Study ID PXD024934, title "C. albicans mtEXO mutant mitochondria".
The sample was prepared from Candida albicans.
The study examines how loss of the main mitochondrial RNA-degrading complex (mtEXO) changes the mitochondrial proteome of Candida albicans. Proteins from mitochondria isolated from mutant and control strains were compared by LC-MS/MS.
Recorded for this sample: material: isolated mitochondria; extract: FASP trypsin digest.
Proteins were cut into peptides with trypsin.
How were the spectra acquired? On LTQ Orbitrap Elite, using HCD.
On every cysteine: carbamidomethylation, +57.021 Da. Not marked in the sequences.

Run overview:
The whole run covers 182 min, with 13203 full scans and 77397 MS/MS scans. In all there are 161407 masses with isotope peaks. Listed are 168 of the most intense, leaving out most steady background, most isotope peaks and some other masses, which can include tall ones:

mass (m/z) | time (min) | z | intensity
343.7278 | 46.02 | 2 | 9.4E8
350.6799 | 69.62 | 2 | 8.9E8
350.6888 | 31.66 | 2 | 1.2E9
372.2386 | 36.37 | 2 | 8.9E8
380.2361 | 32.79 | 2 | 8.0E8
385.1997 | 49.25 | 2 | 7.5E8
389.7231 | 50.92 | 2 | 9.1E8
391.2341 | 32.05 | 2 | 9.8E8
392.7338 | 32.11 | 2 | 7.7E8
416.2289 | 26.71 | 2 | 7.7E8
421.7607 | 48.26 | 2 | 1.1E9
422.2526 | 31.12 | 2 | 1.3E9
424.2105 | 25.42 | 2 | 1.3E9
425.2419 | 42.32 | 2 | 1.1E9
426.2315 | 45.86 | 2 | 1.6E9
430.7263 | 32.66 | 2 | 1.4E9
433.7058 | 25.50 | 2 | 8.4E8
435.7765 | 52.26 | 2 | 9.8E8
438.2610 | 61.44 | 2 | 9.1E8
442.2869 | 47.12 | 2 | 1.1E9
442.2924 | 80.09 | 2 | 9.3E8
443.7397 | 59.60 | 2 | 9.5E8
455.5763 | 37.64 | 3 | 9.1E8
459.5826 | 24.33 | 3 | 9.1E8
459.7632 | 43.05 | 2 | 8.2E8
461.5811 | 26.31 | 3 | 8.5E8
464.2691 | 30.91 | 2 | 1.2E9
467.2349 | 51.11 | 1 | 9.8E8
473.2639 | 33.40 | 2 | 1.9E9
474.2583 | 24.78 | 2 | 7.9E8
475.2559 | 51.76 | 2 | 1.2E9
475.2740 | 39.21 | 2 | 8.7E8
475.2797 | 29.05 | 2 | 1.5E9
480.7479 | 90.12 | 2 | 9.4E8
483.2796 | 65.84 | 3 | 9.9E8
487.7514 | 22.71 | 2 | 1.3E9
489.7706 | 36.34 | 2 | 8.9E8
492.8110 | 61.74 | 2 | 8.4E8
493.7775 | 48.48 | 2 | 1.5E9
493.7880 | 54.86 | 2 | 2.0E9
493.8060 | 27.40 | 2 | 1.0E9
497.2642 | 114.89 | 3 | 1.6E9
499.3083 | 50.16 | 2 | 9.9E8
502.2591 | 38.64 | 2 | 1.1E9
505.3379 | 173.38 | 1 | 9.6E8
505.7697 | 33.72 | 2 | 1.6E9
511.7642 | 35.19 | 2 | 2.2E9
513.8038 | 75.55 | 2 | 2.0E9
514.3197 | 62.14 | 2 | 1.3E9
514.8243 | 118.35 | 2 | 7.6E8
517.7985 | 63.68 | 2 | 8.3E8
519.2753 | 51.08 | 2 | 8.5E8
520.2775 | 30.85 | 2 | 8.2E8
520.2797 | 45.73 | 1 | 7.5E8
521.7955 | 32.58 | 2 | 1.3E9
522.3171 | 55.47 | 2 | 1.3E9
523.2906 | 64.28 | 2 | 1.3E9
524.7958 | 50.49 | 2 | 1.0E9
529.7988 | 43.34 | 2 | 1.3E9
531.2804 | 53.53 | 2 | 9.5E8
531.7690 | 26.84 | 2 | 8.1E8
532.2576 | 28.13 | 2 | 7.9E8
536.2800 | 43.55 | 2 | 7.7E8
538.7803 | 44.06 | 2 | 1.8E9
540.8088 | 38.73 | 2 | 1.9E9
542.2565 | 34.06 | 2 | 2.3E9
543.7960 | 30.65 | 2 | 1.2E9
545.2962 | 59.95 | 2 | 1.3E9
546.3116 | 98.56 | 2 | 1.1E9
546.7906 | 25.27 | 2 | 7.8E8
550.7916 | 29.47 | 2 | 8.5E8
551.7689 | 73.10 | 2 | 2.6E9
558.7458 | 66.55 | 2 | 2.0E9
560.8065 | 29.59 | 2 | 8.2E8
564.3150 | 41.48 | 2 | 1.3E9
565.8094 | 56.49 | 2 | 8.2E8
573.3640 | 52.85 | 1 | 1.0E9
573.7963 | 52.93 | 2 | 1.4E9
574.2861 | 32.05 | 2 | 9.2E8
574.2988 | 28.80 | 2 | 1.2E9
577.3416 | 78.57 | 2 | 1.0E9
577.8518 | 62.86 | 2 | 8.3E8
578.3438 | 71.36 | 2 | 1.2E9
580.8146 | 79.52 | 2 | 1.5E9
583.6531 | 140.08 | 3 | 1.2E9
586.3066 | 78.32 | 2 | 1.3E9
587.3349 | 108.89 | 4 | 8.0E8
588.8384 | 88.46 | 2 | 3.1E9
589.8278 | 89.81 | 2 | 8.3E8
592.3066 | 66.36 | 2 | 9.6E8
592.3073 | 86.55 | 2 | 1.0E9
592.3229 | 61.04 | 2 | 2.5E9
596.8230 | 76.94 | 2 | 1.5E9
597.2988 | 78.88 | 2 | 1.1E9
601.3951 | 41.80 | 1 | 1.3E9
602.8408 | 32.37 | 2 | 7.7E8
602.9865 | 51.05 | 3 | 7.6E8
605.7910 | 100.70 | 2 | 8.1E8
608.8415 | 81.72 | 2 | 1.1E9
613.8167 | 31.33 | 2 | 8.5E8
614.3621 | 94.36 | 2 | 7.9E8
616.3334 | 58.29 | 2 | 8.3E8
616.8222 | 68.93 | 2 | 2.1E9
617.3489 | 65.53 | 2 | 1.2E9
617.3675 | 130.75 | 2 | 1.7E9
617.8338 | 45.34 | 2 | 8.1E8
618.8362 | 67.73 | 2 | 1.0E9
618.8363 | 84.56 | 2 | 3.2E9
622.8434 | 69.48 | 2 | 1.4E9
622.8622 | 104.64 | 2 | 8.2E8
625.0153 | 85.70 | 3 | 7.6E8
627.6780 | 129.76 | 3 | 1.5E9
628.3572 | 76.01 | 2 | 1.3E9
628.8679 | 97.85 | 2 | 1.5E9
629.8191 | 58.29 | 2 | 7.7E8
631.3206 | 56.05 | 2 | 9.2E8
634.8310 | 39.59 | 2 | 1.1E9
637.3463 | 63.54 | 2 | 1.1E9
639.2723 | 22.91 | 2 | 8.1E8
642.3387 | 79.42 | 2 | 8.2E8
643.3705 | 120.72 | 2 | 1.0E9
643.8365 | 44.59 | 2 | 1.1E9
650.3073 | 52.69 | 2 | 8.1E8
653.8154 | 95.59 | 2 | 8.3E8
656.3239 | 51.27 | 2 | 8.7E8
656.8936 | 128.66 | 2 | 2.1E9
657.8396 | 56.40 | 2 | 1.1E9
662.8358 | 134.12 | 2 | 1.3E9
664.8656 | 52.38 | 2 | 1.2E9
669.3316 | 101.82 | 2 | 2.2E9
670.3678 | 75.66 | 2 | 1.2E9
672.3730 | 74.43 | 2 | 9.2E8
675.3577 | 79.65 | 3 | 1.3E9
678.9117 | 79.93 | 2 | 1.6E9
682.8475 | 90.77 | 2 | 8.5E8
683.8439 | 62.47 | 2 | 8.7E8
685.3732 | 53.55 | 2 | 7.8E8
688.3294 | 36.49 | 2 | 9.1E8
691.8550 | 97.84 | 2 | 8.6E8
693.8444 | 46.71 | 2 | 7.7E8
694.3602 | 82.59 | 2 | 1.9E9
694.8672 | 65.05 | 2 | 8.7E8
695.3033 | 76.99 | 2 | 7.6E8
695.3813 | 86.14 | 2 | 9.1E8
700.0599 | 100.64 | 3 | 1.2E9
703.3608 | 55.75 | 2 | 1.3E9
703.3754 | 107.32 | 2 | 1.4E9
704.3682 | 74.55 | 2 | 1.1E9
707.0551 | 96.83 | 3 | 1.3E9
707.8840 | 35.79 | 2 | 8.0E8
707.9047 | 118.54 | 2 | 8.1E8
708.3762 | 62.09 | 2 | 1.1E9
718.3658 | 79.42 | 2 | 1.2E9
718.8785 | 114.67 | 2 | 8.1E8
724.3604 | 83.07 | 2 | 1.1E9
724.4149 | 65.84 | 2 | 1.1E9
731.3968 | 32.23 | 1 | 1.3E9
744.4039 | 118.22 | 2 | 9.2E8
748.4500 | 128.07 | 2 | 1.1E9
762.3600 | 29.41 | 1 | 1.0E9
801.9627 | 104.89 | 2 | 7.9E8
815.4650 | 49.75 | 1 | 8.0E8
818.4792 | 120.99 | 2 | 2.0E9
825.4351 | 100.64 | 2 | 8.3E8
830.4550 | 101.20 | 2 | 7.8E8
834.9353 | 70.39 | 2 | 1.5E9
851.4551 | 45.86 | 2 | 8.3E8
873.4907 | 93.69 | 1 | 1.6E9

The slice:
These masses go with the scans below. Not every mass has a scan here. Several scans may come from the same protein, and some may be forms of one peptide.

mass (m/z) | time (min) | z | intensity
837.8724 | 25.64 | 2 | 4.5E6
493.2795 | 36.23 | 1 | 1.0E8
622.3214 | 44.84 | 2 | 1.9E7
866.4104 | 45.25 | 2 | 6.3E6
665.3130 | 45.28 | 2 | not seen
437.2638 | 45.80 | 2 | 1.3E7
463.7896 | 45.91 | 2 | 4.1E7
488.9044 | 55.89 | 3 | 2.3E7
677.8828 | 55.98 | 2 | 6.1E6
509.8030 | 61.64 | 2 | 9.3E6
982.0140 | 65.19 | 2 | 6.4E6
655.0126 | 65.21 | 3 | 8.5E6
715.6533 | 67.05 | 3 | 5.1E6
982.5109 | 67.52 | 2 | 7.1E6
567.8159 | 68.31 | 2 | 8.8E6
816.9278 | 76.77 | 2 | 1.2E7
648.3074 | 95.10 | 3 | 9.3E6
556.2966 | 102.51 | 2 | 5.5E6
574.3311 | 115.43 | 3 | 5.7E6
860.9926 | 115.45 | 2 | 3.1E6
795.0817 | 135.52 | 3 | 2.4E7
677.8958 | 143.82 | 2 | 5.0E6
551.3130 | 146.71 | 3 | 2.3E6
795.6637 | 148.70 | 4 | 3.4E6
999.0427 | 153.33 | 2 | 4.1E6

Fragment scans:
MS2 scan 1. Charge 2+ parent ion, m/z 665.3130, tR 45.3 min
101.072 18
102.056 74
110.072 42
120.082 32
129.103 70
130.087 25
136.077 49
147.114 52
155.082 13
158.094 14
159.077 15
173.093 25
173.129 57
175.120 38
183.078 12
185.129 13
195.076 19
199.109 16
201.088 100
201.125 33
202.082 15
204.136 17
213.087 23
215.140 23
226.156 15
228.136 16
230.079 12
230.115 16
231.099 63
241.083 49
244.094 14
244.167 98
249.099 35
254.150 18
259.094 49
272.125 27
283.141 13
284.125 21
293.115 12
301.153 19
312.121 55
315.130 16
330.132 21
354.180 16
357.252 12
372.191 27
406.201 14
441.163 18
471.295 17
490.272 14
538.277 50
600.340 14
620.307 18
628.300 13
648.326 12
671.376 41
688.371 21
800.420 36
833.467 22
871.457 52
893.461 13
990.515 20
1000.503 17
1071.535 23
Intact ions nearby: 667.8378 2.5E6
Fragment assignments: y1 +K = 147.11, y2 +P = 244.17, y3 +L = 357.25, y4 +N = 471.30, y5 +E = 600.34, y6 +A = 671.38, y7 +E = 800.42, y8 +A = 871.46, y9 +E = 1000.50, y10 +A = 1071.54, b2 +EE = 259.09, b3 +A = 330.13, y1-H2O = 129.10, y1-NH3 = 130.09, y2-H2O = 226.16, b2-H2O = 241.08, b3-H2O = 312.12, b4-H2O = 441.16, a1 = 102.06, a2 = 231.10, internal AEA = 272.13, internal AEN = 315.13
Possible peptides:
#1 EEAEAEAENLPK	high
From: Lysophospholipase NTE1 (NTE1, Q5A368)

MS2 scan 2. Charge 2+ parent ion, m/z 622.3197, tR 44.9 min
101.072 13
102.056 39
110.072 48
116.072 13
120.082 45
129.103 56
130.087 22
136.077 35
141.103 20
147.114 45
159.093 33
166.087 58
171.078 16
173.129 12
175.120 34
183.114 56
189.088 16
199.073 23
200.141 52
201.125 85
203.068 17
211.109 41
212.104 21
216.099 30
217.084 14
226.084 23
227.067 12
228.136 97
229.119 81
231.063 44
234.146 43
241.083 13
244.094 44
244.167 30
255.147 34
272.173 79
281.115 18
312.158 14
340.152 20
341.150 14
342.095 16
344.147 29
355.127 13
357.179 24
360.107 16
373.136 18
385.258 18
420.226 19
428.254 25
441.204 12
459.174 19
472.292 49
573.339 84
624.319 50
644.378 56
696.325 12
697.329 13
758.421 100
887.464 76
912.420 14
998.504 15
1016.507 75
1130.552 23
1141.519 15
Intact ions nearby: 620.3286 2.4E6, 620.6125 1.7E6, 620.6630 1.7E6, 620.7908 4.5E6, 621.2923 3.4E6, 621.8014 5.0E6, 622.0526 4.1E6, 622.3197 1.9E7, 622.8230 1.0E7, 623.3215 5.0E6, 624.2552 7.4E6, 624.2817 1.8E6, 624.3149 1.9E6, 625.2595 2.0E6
Fragment assignments: y1 +R = 175.12, y2 +P = 272.17, y3 +L = 385.26, y4 +S = 472.29, y5 +T = 573.34, y6 +A = 644.38, y7 +N = 758.42, y8 +E = 887.46, y9 +E = 1016.51, y10 +N = 1130.55, b2 +LN = 228.14, b3 +E = 357.18, y2-NH3 = 255.15, y9-H2O = 998.50, b2-NH3 = 211.11, b3-NH3 = 340.15, a2 = 200.14, internal NEE-H2O = 355.13, internal NEE = 373.14, E immonium = 102.06
Possible peptides:
#1 LNEENATSLPR	high
From: Lysophospholipase NTE1 (NTE1, Q5A368)

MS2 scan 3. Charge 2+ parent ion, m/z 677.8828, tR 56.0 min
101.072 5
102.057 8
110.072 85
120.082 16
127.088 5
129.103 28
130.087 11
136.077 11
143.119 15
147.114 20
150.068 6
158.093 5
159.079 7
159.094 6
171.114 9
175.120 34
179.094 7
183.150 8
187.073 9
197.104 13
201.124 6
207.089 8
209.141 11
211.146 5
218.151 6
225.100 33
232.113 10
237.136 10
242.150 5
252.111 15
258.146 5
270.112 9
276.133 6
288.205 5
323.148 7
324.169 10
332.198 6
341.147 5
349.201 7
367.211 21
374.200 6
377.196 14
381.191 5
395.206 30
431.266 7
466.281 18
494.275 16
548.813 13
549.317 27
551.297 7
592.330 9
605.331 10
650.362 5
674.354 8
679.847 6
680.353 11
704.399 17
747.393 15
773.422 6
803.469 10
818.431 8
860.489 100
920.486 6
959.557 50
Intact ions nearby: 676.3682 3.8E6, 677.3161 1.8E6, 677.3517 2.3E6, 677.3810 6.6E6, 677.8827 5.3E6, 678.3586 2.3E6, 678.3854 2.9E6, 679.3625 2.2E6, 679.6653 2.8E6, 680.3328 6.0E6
Fragment assignments: y1 +R = 175.12, y5 = 605.33, y6 +V = 704.40, y7 +V = 803.47, y8 +G = 860.49, y9 +V = 959.56, y10++ +H = 548.81, y11++ +S = 592.33, b2 +GI = 171.11, b3 +S = 258.15, b4 +H = 395.21, b5 +V = 494.28, b6 +G = 551.30, b7 +V = 650.36, y1-NH3 = 158.09, b4-H2O = 377.20, a2 = 143.12, a4 = 367.21, a5 = 466.28, internal SH-CO = 197.10, internal IS = 201.12, internal SH-H2O = 207.09, internal HV-CO = 209.14, internal SH = 225.10, internal HV = 237.14, internal SHV = 324.17, internal SHVG = 381.19, E immonium = 102.06, H immonium = 110.07, y10++ iso1 = 549.32
Possible peptides:
#1 GISHVGVVTSLER at M+1	high
From: Lysophospholipase NTE1 (NTE1, Q5A368)

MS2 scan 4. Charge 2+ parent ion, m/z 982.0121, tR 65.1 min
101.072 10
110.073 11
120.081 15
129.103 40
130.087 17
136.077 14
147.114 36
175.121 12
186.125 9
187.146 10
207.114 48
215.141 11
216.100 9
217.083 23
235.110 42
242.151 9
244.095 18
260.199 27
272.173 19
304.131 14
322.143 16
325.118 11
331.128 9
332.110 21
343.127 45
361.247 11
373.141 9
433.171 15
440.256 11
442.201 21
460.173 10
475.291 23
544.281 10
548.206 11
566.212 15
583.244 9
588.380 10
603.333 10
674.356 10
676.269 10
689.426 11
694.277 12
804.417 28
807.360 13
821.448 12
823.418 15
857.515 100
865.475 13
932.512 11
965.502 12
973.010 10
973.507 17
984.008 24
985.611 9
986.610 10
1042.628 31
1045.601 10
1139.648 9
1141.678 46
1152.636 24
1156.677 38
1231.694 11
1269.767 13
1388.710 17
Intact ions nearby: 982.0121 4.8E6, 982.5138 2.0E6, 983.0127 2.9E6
Fragment assignments: y1 +K = 147.11, y2 +I = 260.20, y3 +T = 361.25, y4 +N = 475.29, y5 +L = 588.38, y6 +T = 689.43, y8 +PA = 857.52, y9 +K = 985.61, y10 +G = 1042.63, y11 +N = 1156.68, y12 +L = 1269.77, y15++ +EDQ = 821.45, b2 +SF = 235.11, b3 +S = 322.14, b5 +ED = 566.21, b6 +Q = 694.28, b7 +L = 807.36, y1-H2O = 129.10, y1-NH3 = 130.09, y11-NH3 = 1139.65, b3-H2O = 304.13, b4-H2O = 433.17, b5-H2O = 548.21, b6-H2O = 676.27, a2 = 207.11, precursor-H2O++ = 973.01, precursor-NH3++ = 973.51, internal GK = 186.13, internal TL-CO = 187.15, internal TL = 215.14, internal NT = 216.10, internal SE = 217.08, internal QL = 242.15, internal DQ = 244.10, internal SED = 332.11, internal EDQ = 373.14, internal SEDQ = 460.17, Q immonium = 101.07, F immonium = 120.08, y9 iso1 = 986.61
Possible peptides:
#1 SFSEDQLNGKPATLNTIK	high
From: Lem3p (LEM3, A0A1D8PHB8)

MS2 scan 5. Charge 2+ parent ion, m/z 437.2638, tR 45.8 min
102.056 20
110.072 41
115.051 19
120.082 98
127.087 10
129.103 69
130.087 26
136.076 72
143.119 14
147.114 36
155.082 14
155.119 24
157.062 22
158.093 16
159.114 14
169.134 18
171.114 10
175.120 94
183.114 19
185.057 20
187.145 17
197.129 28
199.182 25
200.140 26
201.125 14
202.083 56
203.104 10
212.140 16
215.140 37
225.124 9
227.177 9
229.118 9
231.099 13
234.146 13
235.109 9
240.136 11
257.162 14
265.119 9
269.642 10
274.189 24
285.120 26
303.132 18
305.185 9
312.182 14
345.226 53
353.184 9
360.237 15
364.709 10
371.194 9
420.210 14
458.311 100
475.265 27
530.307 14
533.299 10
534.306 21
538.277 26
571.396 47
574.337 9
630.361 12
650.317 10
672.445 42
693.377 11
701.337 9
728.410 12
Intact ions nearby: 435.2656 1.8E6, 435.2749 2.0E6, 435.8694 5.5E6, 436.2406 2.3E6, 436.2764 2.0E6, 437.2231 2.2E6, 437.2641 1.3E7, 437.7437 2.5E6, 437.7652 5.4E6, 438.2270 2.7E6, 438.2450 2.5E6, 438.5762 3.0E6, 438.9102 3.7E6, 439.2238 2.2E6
Fragment assignments: y1 +R = 175.12, y2 +V = 274.19, y3 +A = 345.23, y4 +I = 458.31, y5 +L = 571.40, y6 +T = 672.45, b2 +SN = 202.08, b3 +T = 303.13, y1-NH3 = 158.09, y2-NH3 = 257.16, b2-NH3 = 185.06, b3-H2O = 285.12
Possible peptides:
#1 SNTLIAVR	high
From: Lysophospholipase NTE1 (NTE1, Q5A368)

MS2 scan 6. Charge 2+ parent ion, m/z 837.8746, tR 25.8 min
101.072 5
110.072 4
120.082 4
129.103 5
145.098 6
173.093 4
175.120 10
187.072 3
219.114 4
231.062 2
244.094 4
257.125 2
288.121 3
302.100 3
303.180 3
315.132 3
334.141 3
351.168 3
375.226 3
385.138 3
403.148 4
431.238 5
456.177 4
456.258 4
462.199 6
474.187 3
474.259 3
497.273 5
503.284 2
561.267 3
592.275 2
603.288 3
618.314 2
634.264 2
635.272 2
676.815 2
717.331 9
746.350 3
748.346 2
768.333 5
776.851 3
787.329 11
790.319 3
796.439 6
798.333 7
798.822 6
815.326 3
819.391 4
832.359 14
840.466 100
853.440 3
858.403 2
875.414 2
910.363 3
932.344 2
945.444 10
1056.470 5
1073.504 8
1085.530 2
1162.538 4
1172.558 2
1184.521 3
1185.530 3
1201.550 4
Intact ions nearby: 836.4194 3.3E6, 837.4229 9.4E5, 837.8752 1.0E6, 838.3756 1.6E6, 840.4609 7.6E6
Fragment assignments: y1 +R = 175.12, y2 +Q = 303.18, y3 +Q = 431.24, y5 +GD = 603.29, y6 +N = 717.33, y7 +D = 832.36, y8 +I = 945.44, y9 +Q = 1073.50, b2 +TA = 173.09, b3 +D = 288.12, b4 +D = 403.15, b5 +A = 474.19, y7-NH3 = 815.33, y9-NH3 = 1056.47, y10-H2O++ = 592.28, b4-H2O = 385.14, b5-H2O = 456.18, a2 = 145.10, internal ADD = 302.10, internal DAQ = 315.13, Q immonium = 101.07
Possible peptides:
#1 TADDAQQIDNGDQQR	high
From: Lem3p (LEM3, A0A1D8PHB8)

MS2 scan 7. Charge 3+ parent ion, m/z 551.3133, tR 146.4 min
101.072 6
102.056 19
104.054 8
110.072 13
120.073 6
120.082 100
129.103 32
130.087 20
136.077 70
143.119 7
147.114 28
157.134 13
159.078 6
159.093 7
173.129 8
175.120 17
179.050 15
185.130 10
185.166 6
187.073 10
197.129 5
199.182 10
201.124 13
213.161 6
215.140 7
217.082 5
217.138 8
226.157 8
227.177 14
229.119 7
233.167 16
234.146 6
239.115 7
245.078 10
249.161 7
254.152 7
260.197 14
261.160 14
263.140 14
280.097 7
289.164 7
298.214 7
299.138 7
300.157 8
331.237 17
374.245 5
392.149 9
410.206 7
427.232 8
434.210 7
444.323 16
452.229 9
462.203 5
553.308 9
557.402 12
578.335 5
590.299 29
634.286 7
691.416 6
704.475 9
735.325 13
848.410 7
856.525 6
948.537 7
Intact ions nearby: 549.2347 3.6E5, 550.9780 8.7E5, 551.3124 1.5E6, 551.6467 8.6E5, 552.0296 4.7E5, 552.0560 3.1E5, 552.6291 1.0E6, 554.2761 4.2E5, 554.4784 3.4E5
Fragment assignments: y1 +K = 147.11, y2 +I = 260.20, y3 +A = 331.24, y4 +L = 444.32, y5 +L = 557.40, y6 +F = 704.48, y8 +DE = 948.54, b2 +KP = 226.16, b4 +SN = 427.23, b5 +Y = 590.30, y1-H2O = 129.10, y1-NH3 = 130.09, b4-NH3 = 410.21, internal LA-CO = 157.13, internal LA = 185.13, internal LL-CO = 199.18, internal LD-CO = 201.12, internal DE-CO = 217.08, internal LL = 227.18, internal LD = 229.12, internal FL-CO = 233.17, internal DE = 245.08, internal FL = 261.16, internal LLA = 298.21, internal PSN = 299.14, internal FLL = 374.25, internal DEF = 392.15, internal PSNY = 462.20, E immonium = 102.06, F immonium = 120.08, Y immonium = 136.08
Possible peptides:
#1 KPSNYLDEFLLAIK at M+1	high
From: Lysophospholipase NTE1 (NTE1, Q5A368)

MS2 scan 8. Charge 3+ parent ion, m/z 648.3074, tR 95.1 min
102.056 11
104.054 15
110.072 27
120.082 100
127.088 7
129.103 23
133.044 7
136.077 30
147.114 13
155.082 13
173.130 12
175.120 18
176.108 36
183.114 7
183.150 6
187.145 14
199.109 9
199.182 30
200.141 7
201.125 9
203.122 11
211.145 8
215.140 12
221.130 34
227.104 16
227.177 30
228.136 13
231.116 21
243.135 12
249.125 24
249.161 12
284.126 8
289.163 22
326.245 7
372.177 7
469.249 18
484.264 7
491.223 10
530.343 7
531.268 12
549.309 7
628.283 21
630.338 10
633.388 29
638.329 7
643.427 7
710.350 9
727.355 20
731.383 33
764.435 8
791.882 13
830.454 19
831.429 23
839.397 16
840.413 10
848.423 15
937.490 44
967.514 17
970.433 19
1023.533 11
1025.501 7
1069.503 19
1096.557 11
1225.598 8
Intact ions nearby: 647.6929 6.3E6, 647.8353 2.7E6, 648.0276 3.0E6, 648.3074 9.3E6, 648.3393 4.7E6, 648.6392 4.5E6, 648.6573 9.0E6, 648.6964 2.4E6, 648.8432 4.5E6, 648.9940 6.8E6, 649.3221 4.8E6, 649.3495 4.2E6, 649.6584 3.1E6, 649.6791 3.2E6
Fragment assignments: y1 +R = 175.12, y2 +N = 289.16, y4 +SD = 491.22, y5 +H = 628.28, y6 +V = 727.36, y8 +PL = 937.49, y8++ = 469.25, internal GPE = 284.13, E immonium = 102.06, M immonium = 104.05, H immonium = 110.07, F immonium = 120.08
Possible peptides:
#1 MGPEFEDSIPLVHSDNR	fairly high
From: Lysophospholipase NTE1 (NTE1, Q5A368)

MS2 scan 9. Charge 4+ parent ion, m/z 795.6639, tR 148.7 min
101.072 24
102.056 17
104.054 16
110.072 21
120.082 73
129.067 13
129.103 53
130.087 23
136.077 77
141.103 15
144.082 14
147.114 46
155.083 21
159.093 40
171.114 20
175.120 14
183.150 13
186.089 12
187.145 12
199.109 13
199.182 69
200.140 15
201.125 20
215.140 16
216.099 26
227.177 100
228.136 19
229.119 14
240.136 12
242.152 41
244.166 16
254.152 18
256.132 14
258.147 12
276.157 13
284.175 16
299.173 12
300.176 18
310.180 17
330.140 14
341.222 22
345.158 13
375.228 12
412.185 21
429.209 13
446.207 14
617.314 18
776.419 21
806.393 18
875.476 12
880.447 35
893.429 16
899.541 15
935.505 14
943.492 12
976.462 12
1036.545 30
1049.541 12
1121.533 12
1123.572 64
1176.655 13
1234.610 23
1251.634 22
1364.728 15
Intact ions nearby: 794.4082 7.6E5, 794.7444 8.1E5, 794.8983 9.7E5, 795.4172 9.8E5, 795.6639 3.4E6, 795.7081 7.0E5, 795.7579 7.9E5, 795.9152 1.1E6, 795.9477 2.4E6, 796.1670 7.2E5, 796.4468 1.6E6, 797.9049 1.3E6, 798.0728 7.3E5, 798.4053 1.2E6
Fragment assignments: no assignments
Possible peptides: not identified

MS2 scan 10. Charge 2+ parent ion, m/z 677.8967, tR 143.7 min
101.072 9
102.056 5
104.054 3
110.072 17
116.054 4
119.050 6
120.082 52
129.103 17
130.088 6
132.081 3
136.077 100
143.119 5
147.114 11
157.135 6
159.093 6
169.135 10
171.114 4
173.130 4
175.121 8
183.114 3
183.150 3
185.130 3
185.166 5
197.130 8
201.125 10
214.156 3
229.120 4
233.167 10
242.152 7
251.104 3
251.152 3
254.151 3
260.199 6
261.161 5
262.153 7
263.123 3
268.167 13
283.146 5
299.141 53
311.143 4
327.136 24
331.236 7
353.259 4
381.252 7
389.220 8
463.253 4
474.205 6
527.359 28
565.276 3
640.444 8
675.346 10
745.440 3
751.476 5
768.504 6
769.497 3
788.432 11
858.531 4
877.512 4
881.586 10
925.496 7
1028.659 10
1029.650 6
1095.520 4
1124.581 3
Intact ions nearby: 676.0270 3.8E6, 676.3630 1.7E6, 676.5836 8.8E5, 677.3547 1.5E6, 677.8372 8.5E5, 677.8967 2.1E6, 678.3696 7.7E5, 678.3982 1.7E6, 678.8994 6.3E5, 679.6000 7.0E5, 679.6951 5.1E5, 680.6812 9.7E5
Fragment assignments: y1 +K = 147.11, y2 +L = 260.20, y3 +A = 331.24, y5 +PV = 527.36, y6 +L = 640.44, y7 +Q = 768.50, y8 +L = 881.59, y9 +F = 1028.66, b2 +YY = 327.14, b3 +F = 474.21, b7 = 925.50, y1-H2O = 129.10, y1-NH3 = 130.09, y7-NH3 = 751.48, a2 = 299.14, internal VA-CO = 143.12, internal AL-CO = 157.14, internal PV-CO = 169.14, internal VA = 171.11, internal AL = 185.13, internal PV = 197.13, internal LQ-CO = 214.16, internal FL-CO = 233.17, internal LQ = 242.15, internal FL = 261.16, internal PVA = 268.17, internal YF-CO = 283.15, internal YF = 311.14, internal LPVA = 381.25, internal FLQ = 389.22, Q immonium = 101.07, F immonium = 120.08, Y immonium = 136.08
Possible peptides:
#1 YYFLQLPVALK	high
From: Lysophospholipase NTE1 (NTE1, Q5A368)

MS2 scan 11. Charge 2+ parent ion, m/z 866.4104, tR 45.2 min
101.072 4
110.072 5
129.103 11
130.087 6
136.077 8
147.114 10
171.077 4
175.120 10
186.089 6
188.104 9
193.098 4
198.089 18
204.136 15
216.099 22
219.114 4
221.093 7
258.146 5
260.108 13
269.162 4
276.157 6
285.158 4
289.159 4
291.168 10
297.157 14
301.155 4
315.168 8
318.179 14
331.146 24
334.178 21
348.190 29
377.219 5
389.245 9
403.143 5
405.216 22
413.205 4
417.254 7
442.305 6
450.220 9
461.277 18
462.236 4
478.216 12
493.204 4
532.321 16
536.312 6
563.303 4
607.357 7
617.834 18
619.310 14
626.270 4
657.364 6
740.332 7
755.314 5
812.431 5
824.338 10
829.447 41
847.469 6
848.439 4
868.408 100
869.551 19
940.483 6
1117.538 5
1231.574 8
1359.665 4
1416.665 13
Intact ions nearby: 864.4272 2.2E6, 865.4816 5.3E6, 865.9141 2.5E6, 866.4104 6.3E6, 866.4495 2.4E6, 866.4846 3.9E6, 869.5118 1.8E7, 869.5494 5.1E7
Fragment assignments: y1 +K = 147.11, y2 +G = 204.14, y3 +N = 318.18, y6 +SDV = 619.31, y8 +PL = 829.45, y10 +CQ = 1117.54, y11 +N = 1231.57, y13 +GQ = 1416.67, b2 +NT = 216.10, b3 +V = 315.17, y1-H2O = 129.10, y1-NH3 = 130.09, y3-NH3 = 301.16, y9-NH3 = 940.48, b2-H2O = 198.09, b3-H2O = 297.16, a2 = 188.10, internal TVG = 258.15, internal VGQ = 285.16, internal QNC = 403.14, internal PLSD = 413.21, Q immonium = 101.07
Possible peptides:
#1 NTVGQNCQPLSDVNGK at M+1	fairly high
From: Lem3p (LEM3, A0A1D8PHB8)

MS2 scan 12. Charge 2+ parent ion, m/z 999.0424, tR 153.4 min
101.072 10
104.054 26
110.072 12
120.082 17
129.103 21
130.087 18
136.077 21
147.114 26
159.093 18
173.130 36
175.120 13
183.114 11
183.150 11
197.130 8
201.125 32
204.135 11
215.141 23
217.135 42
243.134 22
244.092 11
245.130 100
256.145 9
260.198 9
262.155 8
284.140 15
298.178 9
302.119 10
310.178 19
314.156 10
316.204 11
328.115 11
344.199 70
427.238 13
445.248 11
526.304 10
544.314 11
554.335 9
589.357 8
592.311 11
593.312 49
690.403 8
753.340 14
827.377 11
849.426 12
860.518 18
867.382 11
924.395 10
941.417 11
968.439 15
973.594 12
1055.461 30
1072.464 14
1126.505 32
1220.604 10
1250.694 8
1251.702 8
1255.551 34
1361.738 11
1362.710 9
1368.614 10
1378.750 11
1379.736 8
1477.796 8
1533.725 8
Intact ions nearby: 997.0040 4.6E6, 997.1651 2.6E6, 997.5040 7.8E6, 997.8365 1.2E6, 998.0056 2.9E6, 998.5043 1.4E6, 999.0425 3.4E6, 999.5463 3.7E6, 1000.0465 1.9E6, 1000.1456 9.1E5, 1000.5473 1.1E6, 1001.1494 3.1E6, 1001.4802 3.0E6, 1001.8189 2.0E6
Fragment assignments: y1 +K = 147.11, y2 +L = 260.20, y5 +SEI = 589.36, y6 +T = 690.40, y8 +GL = 860.52, y9 +L = 973.59, y11 +NY = 1250.69, y12 +Q = 1378.75, b2 +VT = 201.13, y1-H2O = 129.10, y1-NH3 = 130.09, y12-NH3 = 1361.74, b2-H2O = 183.11, b3-H2O = 314.16, a2 = 173.13, Q immonium = 101.07, M immonium = 104.05, Y immonium = 136.08, y11 iso1 = 1251.70
Possible peptides:
#1 VTMSTVQNYLGLTSEILK	high
From: Lysophospholipase NTE1 (NTE1, Q5A368)

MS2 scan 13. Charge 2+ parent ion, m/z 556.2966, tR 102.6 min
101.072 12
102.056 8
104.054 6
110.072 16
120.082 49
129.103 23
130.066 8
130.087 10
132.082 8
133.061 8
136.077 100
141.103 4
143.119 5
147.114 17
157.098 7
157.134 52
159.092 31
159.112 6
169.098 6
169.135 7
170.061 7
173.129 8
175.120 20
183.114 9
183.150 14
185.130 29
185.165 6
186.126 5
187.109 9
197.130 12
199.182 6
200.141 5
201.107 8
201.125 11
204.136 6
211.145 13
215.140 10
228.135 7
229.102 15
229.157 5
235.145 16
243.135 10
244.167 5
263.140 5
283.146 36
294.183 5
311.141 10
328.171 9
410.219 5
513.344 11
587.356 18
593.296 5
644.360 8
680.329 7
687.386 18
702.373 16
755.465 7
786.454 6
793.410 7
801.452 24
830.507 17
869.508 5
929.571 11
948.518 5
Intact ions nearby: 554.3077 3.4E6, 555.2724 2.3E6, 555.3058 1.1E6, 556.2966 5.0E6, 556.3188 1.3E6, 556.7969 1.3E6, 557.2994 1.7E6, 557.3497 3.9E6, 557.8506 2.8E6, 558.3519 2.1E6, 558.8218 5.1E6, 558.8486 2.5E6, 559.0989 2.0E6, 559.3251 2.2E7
Fragment assignments: y1 +R = 175.12, y5 = 587.36, y5++ = 294.18, y7 +VD = 801.45, y8 +F = 948.52, b2 +YF = 311.14, a2 = 283.15, E immonium = 102.06, F immonium = 120.08, Y immonium = 136.08
Possible peptides:
#1 YFVDGLLER	high
From: Lysophospholipase NTE1 (NTE1, Q5A368)

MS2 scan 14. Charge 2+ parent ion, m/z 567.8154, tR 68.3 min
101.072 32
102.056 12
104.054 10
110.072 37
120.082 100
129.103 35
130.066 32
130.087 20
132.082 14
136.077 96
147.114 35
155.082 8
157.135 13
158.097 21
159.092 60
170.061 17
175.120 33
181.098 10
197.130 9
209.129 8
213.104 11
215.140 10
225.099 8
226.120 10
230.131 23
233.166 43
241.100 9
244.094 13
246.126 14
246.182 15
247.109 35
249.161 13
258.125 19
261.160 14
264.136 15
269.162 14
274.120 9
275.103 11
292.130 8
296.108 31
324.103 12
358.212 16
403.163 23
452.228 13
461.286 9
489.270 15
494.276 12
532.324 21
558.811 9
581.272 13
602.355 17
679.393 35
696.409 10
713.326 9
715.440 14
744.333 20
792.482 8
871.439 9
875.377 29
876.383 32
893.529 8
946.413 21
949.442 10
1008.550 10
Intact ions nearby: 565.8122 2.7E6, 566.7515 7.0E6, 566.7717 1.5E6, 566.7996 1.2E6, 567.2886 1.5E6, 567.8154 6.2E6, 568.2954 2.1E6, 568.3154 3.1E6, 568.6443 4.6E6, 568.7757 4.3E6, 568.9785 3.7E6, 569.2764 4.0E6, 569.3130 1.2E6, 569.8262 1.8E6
Fragment assignments: y1 +K = 147.11, y2 +V = 246.18, y4 +NE = 489.27, y5 +L = 602.36, y6 +L = 715.44, b2 +QY = 292.13, y1-H2O = 129.10, y1-NH3 = 130.09, b2-H2O = 274.12, b2-NH3 = 275.10, b3-NH3 = 403.16, b7-H2O = 871.44, a1 = 101.07, a2 = 264.14, precursor-H2O++ = 558.81, E immonium = 102.06, Y immonium = 136.08
Possible peptides:
#1 QYQLLNEVK	high
From: Lysophospholipase NTE1 (NTE1, Q5A368)

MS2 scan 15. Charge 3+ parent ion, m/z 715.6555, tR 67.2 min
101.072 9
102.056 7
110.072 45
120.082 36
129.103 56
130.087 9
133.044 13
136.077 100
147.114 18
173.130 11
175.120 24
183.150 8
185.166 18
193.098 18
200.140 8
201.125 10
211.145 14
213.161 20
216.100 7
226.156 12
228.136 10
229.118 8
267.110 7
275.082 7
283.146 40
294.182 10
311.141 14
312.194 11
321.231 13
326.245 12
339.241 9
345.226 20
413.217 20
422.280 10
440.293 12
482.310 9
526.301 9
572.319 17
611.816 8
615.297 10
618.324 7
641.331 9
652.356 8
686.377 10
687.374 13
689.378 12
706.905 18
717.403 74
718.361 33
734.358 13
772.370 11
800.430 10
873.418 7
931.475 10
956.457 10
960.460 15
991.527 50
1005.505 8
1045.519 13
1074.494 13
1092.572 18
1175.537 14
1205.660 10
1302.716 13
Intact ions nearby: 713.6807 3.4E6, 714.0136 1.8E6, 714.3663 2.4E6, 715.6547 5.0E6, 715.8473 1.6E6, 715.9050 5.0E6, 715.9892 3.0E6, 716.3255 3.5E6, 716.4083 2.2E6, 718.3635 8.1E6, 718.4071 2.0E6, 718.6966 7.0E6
Fragment assignments: y1 +K = 147.11, y3 +HE = 413.22, y4 +I = 526.30, y5 +D = 641.33, y6 +M = 772.37, y7 +T = 873.42, y9 +NS = 1074.49, y10 +T = 1175.54, b2 +YF = 311.14, y1-H2O = 129.10, y1-NH3 = 130.09, a2 = 283.15, E immonium = 102.06, H immonium = 110.07, F immonium = 120.08, C(cam) immonium = 133.04, Y immonium = 136.08
Possible peptides:
#1 YFCNSANITNSTMDIHEK	high
From: Lysophospholipase NTE1 (NTE1, Q5A368)
Likely also present: KPLTPYLGTDGLR (2+, m/z 715.91): y1 = 175.12, b2 = 226.16, b3 = 339.24, y3 = 345.23, b4 = 440.29, y6 = 618.32, y9 = 991.53, y10 = 1092.57, y11 = 1205.66, y12 = 1302.72

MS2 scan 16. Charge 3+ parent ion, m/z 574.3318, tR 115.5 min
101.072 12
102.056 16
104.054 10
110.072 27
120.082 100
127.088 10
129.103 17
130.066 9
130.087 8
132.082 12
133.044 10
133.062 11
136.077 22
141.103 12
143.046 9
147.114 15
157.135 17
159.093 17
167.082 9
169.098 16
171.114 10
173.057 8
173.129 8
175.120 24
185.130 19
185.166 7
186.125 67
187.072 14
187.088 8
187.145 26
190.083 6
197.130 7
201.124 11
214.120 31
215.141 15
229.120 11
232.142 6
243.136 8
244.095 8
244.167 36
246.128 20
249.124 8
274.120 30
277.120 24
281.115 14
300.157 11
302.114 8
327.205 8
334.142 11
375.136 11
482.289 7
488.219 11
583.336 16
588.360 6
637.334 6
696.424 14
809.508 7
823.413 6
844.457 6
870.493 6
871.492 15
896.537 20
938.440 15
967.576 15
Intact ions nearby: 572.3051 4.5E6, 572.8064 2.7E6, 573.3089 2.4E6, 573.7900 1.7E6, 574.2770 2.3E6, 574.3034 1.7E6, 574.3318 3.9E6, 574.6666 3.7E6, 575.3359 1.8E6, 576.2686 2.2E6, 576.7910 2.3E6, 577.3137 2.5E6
Fragment assignments: y1 +R = 175.12, y2 +G = 232.14, y4 +HL = 482.29, y5 +T = 583.34, y6 +L = 696.42, y7 +I = 809.51, y8 +S = 896.54, y9 +A = 967.58, b2 +NV = 214.12, b3 +I = 327.21, a2 = 186.13, internal ALD = 300.16, Q immonium = 101.07, H immonium = 110.07
Possible peptides:
#1 NVIALDQASILTHLGR	high
From: Lysophospholipase NTE1 (NTE1, Q5A368)

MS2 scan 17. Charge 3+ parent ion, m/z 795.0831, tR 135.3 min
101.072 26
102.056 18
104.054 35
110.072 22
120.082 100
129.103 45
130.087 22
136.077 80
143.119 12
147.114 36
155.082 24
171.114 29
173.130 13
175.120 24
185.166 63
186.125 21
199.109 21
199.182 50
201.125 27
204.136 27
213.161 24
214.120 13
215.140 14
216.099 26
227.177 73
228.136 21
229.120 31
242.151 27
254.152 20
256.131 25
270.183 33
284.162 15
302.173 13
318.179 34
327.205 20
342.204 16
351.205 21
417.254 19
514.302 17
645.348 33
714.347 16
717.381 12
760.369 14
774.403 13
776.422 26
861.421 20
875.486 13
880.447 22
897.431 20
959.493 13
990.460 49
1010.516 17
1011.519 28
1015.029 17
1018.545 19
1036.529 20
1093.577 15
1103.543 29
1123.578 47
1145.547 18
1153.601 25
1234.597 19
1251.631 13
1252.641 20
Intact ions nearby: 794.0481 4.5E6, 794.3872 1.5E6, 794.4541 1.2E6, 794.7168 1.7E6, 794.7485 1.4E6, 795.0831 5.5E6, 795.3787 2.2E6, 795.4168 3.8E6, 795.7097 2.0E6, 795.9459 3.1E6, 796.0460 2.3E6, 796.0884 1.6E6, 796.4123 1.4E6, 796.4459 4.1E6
Fragment assignments: y1 +K = 147.11, y2 +G = 204.14, y3 +F = 351.21, y9 = 1011.52, y13++ = 717.38, y17++ = 1015.03, b2 +TP = 199.11, b3 +G = 256.13, y1-H2O = 129.10, y1-NH3 = 130.09, y2-H2O = 186.13, a2 = 171.11, a3 = 228.14, internal PGV = 254.15, F immonium = 120.08, Y immonium = 136.08
Possible peptides:
#1 TPGVYYLRPPIDPYATLDFGK	fairly high
From: Lysophospholipase NTE1 (NTE1, Q5A368)
Likely also present: LVGLYDNLNQEIIHDMPLER (3+, m/z 794.74): y1 = 175.12, b2 = 213.16, b3 = 270.18, y4 = 514.30, y6 = 760.37, y7 = 897.43, y8 = 1010.52, y10 = 1252.64

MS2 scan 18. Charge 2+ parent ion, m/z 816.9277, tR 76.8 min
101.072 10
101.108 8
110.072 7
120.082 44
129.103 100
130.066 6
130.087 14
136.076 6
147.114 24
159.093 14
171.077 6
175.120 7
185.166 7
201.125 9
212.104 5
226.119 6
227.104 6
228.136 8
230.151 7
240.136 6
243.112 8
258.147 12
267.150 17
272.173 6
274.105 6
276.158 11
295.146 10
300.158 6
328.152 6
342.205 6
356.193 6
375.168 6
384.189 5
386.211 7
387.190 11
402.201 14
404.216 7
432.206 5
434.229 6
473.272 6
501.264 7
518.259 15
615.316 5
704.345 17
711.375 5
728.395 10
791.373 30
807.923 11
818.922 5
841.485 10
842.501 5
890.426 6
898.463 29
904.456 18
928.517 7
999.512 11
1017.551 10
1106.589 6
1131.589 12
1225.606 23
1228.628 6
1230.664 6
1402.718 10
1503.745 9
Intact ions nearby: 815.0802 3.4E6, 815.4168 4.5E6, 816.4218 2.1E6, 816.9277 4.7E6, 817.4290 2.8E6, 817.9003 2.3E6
Fragment assignments: y1 +K = 147.11, y2 +E = 276.16, y3 +Q = 404.22, y4 +N = 518.26, y5 +W = 704.35, y6 +S = 791.37, y7 +L = 904.46, y8 +L = 1017.55, y9 +N = 1131.59, y10 +V = 1230.66, y12 +GD = 1402.72, y13 +T = 1503.75, b2 +KT = 230.15, b4 +GD = 402.20, b5 +V = 501.26, b6 +N = 615.32, b7 +L = 728.40, b8 +L = 841.49, b9 +S = 928.52, b11 +WN = 1228.63, y1-H2O = 129.10, y1-NH3 = 130.09, y2-H2O = 258.15, y3-H2O = 386.21, y3-NH3 = 387.19, b4-H2O = 384.19, b7-NH3 = 711.38, b7-NH3++ = 356.19, a1 = 101.11, a5 = 473.27, precursor-NH3++ = 807.92, internal LS = 201.13, internal NL = 228.14, internal NQ = 243.11, internal TGD = 274.11, Q immonium = 101.07, W immonium = 159.09
Possible peptides:
#1 KTGDVNLLSWNQEK at M+1	high
From: Lem3p (LEM3, A0A1D8PHB8)

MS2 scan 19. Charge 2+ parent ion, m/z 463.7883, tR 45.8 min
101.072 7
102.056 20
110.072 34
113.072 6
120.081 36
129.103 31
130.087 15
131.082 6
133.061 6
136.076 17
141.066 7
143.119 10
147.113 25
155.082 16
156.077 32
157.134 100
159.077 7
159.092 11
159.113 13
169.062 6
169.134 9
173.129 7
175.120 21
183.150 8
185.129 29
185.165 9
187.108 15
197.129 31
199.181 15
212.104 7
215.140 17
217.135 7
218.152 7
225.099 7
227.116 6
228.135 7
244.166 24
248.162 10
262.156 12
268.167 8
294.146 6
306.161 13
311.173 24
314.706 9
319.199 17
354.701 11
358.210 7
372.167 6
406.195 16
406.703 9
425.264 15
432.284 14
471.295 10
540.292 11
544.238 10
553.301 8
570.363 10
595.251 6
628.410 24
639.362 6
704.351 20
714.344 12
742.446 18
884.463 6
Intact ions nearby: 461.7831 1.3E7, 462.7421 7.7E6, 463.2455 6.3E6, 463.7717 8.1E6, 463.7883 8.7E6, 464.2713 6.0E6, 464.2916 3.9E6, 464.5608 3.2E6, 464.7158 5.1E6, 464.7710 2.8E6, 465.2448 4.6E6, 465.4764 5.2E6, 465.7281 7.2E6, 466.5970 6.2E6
Fragment assignments: y1 +K = 147.11, y2 +A = 218.15, y3 +T = 319.20, y4 +L = 432.28, y6 +PV = 628.41, y6++ = 314.71, y7 +N = 742.45, b2 +AI = 185.13, y1-H2O = 129.10, y1-NH3 = 130.09, a2 = 157.13, internal NPV = 311.17
Possible peptides:
#1 AINPVLTAK	high
From: Lem3p (LEM3, A0A1D8PHB8)

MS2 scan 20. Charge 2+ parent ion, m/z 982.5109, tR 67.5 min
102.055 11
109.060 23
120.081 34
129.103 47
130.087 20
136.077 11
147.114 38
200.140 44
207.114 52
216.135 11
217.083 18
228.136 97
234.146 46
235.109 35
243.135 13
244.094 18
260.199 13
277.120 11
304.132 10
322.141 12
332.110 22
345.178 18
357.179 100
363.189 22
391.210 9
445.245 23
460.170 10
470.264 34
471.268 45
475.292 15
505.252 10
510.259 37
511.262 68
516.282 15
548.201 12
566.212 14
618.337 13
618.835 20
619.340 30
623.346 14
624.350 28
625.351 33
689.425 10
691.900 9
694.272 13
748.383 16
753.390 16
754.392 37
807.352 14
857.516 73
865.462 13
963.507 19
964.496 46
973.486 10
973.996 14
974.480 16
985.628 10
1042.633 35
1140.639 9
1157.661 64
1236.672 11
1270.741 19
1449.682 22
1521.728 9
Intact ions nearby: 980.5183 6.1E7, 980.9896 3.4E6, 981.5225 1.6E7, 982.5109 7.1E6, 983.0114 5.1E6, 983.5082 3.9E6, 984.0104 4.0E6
Against scan 4, this peptide measures about 1.00 Da heavier. The peaks in common include that scan's b6, b7, y1, y2, y4, y6, y8 and y10. Shifted by that mass: that scan's y11 to 1157.66, y12 to 1270.74.
Fragment assignments: y1 +K = 147.11, y2 +I = 260.20, y4 +NT = 475.29, y6 +TL = 689.43, y8 +PA = 857.52, y10 +GK = 1042.63, y11 +N(deam) = 1157.66, y12 +L = 1270.74, y16++ = 865.46, b2 +SF = 235.11, b3 +S = 322.14, b5 +ED = 566.21, b6 +Q = 694.27, b7 +L = 807.35, y1-H2O = 129.10, y1-NH3 = 130.09, y11-NH3 = 1140.64, b3-H2O = 304.13, b5-H2O = 548.20, a2 = 207.11, precursor-NH3++ = 974.00, internal SED = 332.11, internal DQL = 357.18, internal SEDQ = 460.17, E immonium = 102.06, F immonium = 120.08
Possible peptides:
#1 SFSEDQLN(deam)GKPATLNTIK	high
From: Lem3p (LEM3, A0A1D8PHB8)

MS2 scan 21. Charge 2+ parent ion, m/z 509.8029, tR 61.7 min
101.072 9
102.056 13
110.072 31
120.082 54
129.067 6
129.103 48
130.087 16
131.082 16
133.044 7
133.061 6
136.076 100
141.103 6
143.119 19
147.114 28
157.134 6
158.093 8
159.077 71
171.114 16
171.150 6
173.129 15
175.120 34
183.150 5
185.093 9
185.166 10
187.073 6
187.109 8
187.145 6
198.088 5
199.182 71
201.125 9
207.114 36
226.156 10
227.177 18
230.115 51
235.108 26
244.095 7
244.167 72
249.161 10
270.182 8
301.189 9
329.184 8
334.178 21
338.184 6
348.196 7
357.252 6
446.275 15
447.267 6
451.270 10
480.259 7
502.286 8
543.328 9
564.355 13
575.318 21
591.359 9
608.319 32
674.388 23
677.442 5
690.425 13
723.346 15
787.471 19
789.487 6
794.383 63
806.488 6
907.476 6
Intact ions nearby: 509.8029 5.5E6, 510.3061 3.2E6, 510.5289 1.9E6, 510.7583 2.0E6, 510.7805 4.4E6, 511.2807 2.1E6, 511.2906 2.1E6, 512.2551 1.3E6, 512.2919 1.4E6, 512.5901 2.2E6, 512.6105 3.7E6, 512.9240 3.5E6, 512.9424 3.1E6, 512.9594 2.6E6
Fragment assignments: y1 +K = 147.11, y2 +P = 244.17, y3 +I = 357.25, y5 +AY = 591.36, y6 +V = 690.43, y7 +V = 789.49, b2 +TG = 159.08, b3 +A = 230.12, b4 +V = 329.18, y1-H2O = 129.10, y1-NH3 = 130.09, y2-H2O = 226.16, a2 = 131.08, a4 = 301.19, internal AVV = 270.18, internal VAY = 334.18, internal AYI = 348.20, Y immonium = 136.08
Possible peptides:
#1 TGAVVAYIPK	high
From: Lysophospholipase NTE1 (NTE1, Q5A368)

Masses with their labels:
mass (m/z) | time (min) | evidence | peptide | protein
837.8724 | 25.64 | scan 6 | TADDAQQIDNGDQQR | LEM3
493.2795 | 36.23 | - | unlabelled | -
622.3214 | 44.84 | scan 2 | LNEENATSLPR | NTE1
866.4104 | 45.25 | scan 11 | NTVGQNCQPLSDVNGK at M+1 | LEM3
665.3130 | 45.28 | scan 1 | EEAEAEAENLPK | NTE1
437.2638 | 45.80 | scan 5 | SNTLIAVR | NTE1
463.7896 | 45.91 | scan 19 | AINPVLTAK | LEM3
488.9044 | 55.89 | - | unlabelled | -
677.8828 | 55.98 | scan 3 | GISHVGVVTSLER at M+1 | NTE1
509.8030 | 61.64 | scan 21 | TGAVVAYIPK | NTE1
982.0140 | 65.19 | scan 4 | SFSEDQLNGKPATLNTIK | LEM3
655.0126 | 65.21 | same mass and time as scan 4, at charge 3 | SFSEDQLNGKPATLNTIK | LEM3
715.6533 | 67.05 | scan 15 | YFCNSANITNSTMDIHEK | NTE1
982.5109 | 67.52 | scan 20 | SFSEDQLN(deam)GKPATLNTIK | LEM3
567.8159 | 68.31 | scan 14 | QYQLLNEVK | NTE1
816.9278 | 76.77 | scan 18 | KTGDVNLLSWNQEK at M+1 | LEM3
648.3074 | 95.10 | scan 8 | MGPEFEDSIPLVHSDNR | NTE1
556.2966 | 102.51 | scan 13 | YFVDGLLER | NTE1
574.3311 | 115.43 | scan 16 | NVIALDQASILTHLGR | NTE1
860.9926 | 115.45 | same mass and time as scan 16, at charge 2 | NVIALDQASILTHLGR | NTE1
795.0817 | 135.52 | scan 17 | TPGVYYLRPPIDPYATLDFGK | NTE1
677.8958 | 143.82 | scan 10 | YYFLQLPVALK | NTE1
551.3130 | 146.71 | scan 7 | KPSNYLDEFLLAIK at M+1 | NTE1
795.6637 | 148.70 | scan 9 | unlabelled | -
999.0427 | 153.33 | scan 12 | VTMSTVQNYLGLTSEILK | NTE1

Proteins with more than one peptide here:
- Scans 1, 2, 3, 5, 7, 8, 10, 12, 13, 14, 15, 16, 17 and 21: 14 peptides of Lysophospholipase NTE1 (NTE1, Q5A368). These scans cover residues 1-17, 126-139, 219-227, 345-362, 367-386, 391-402, 668-677, 687-697, 781-788, 880-895, 1090-1102, 1186-1203 and 1316-1336 of its 1386 residues.
- Scans 4, 6, 11, 18, 19 and 20: 5 peptides of Lem3p (LEM3, A0A1D8PHB8). These scans cover residues 4-18, 64-72, 195-228 and 406-419 of its 439 residues.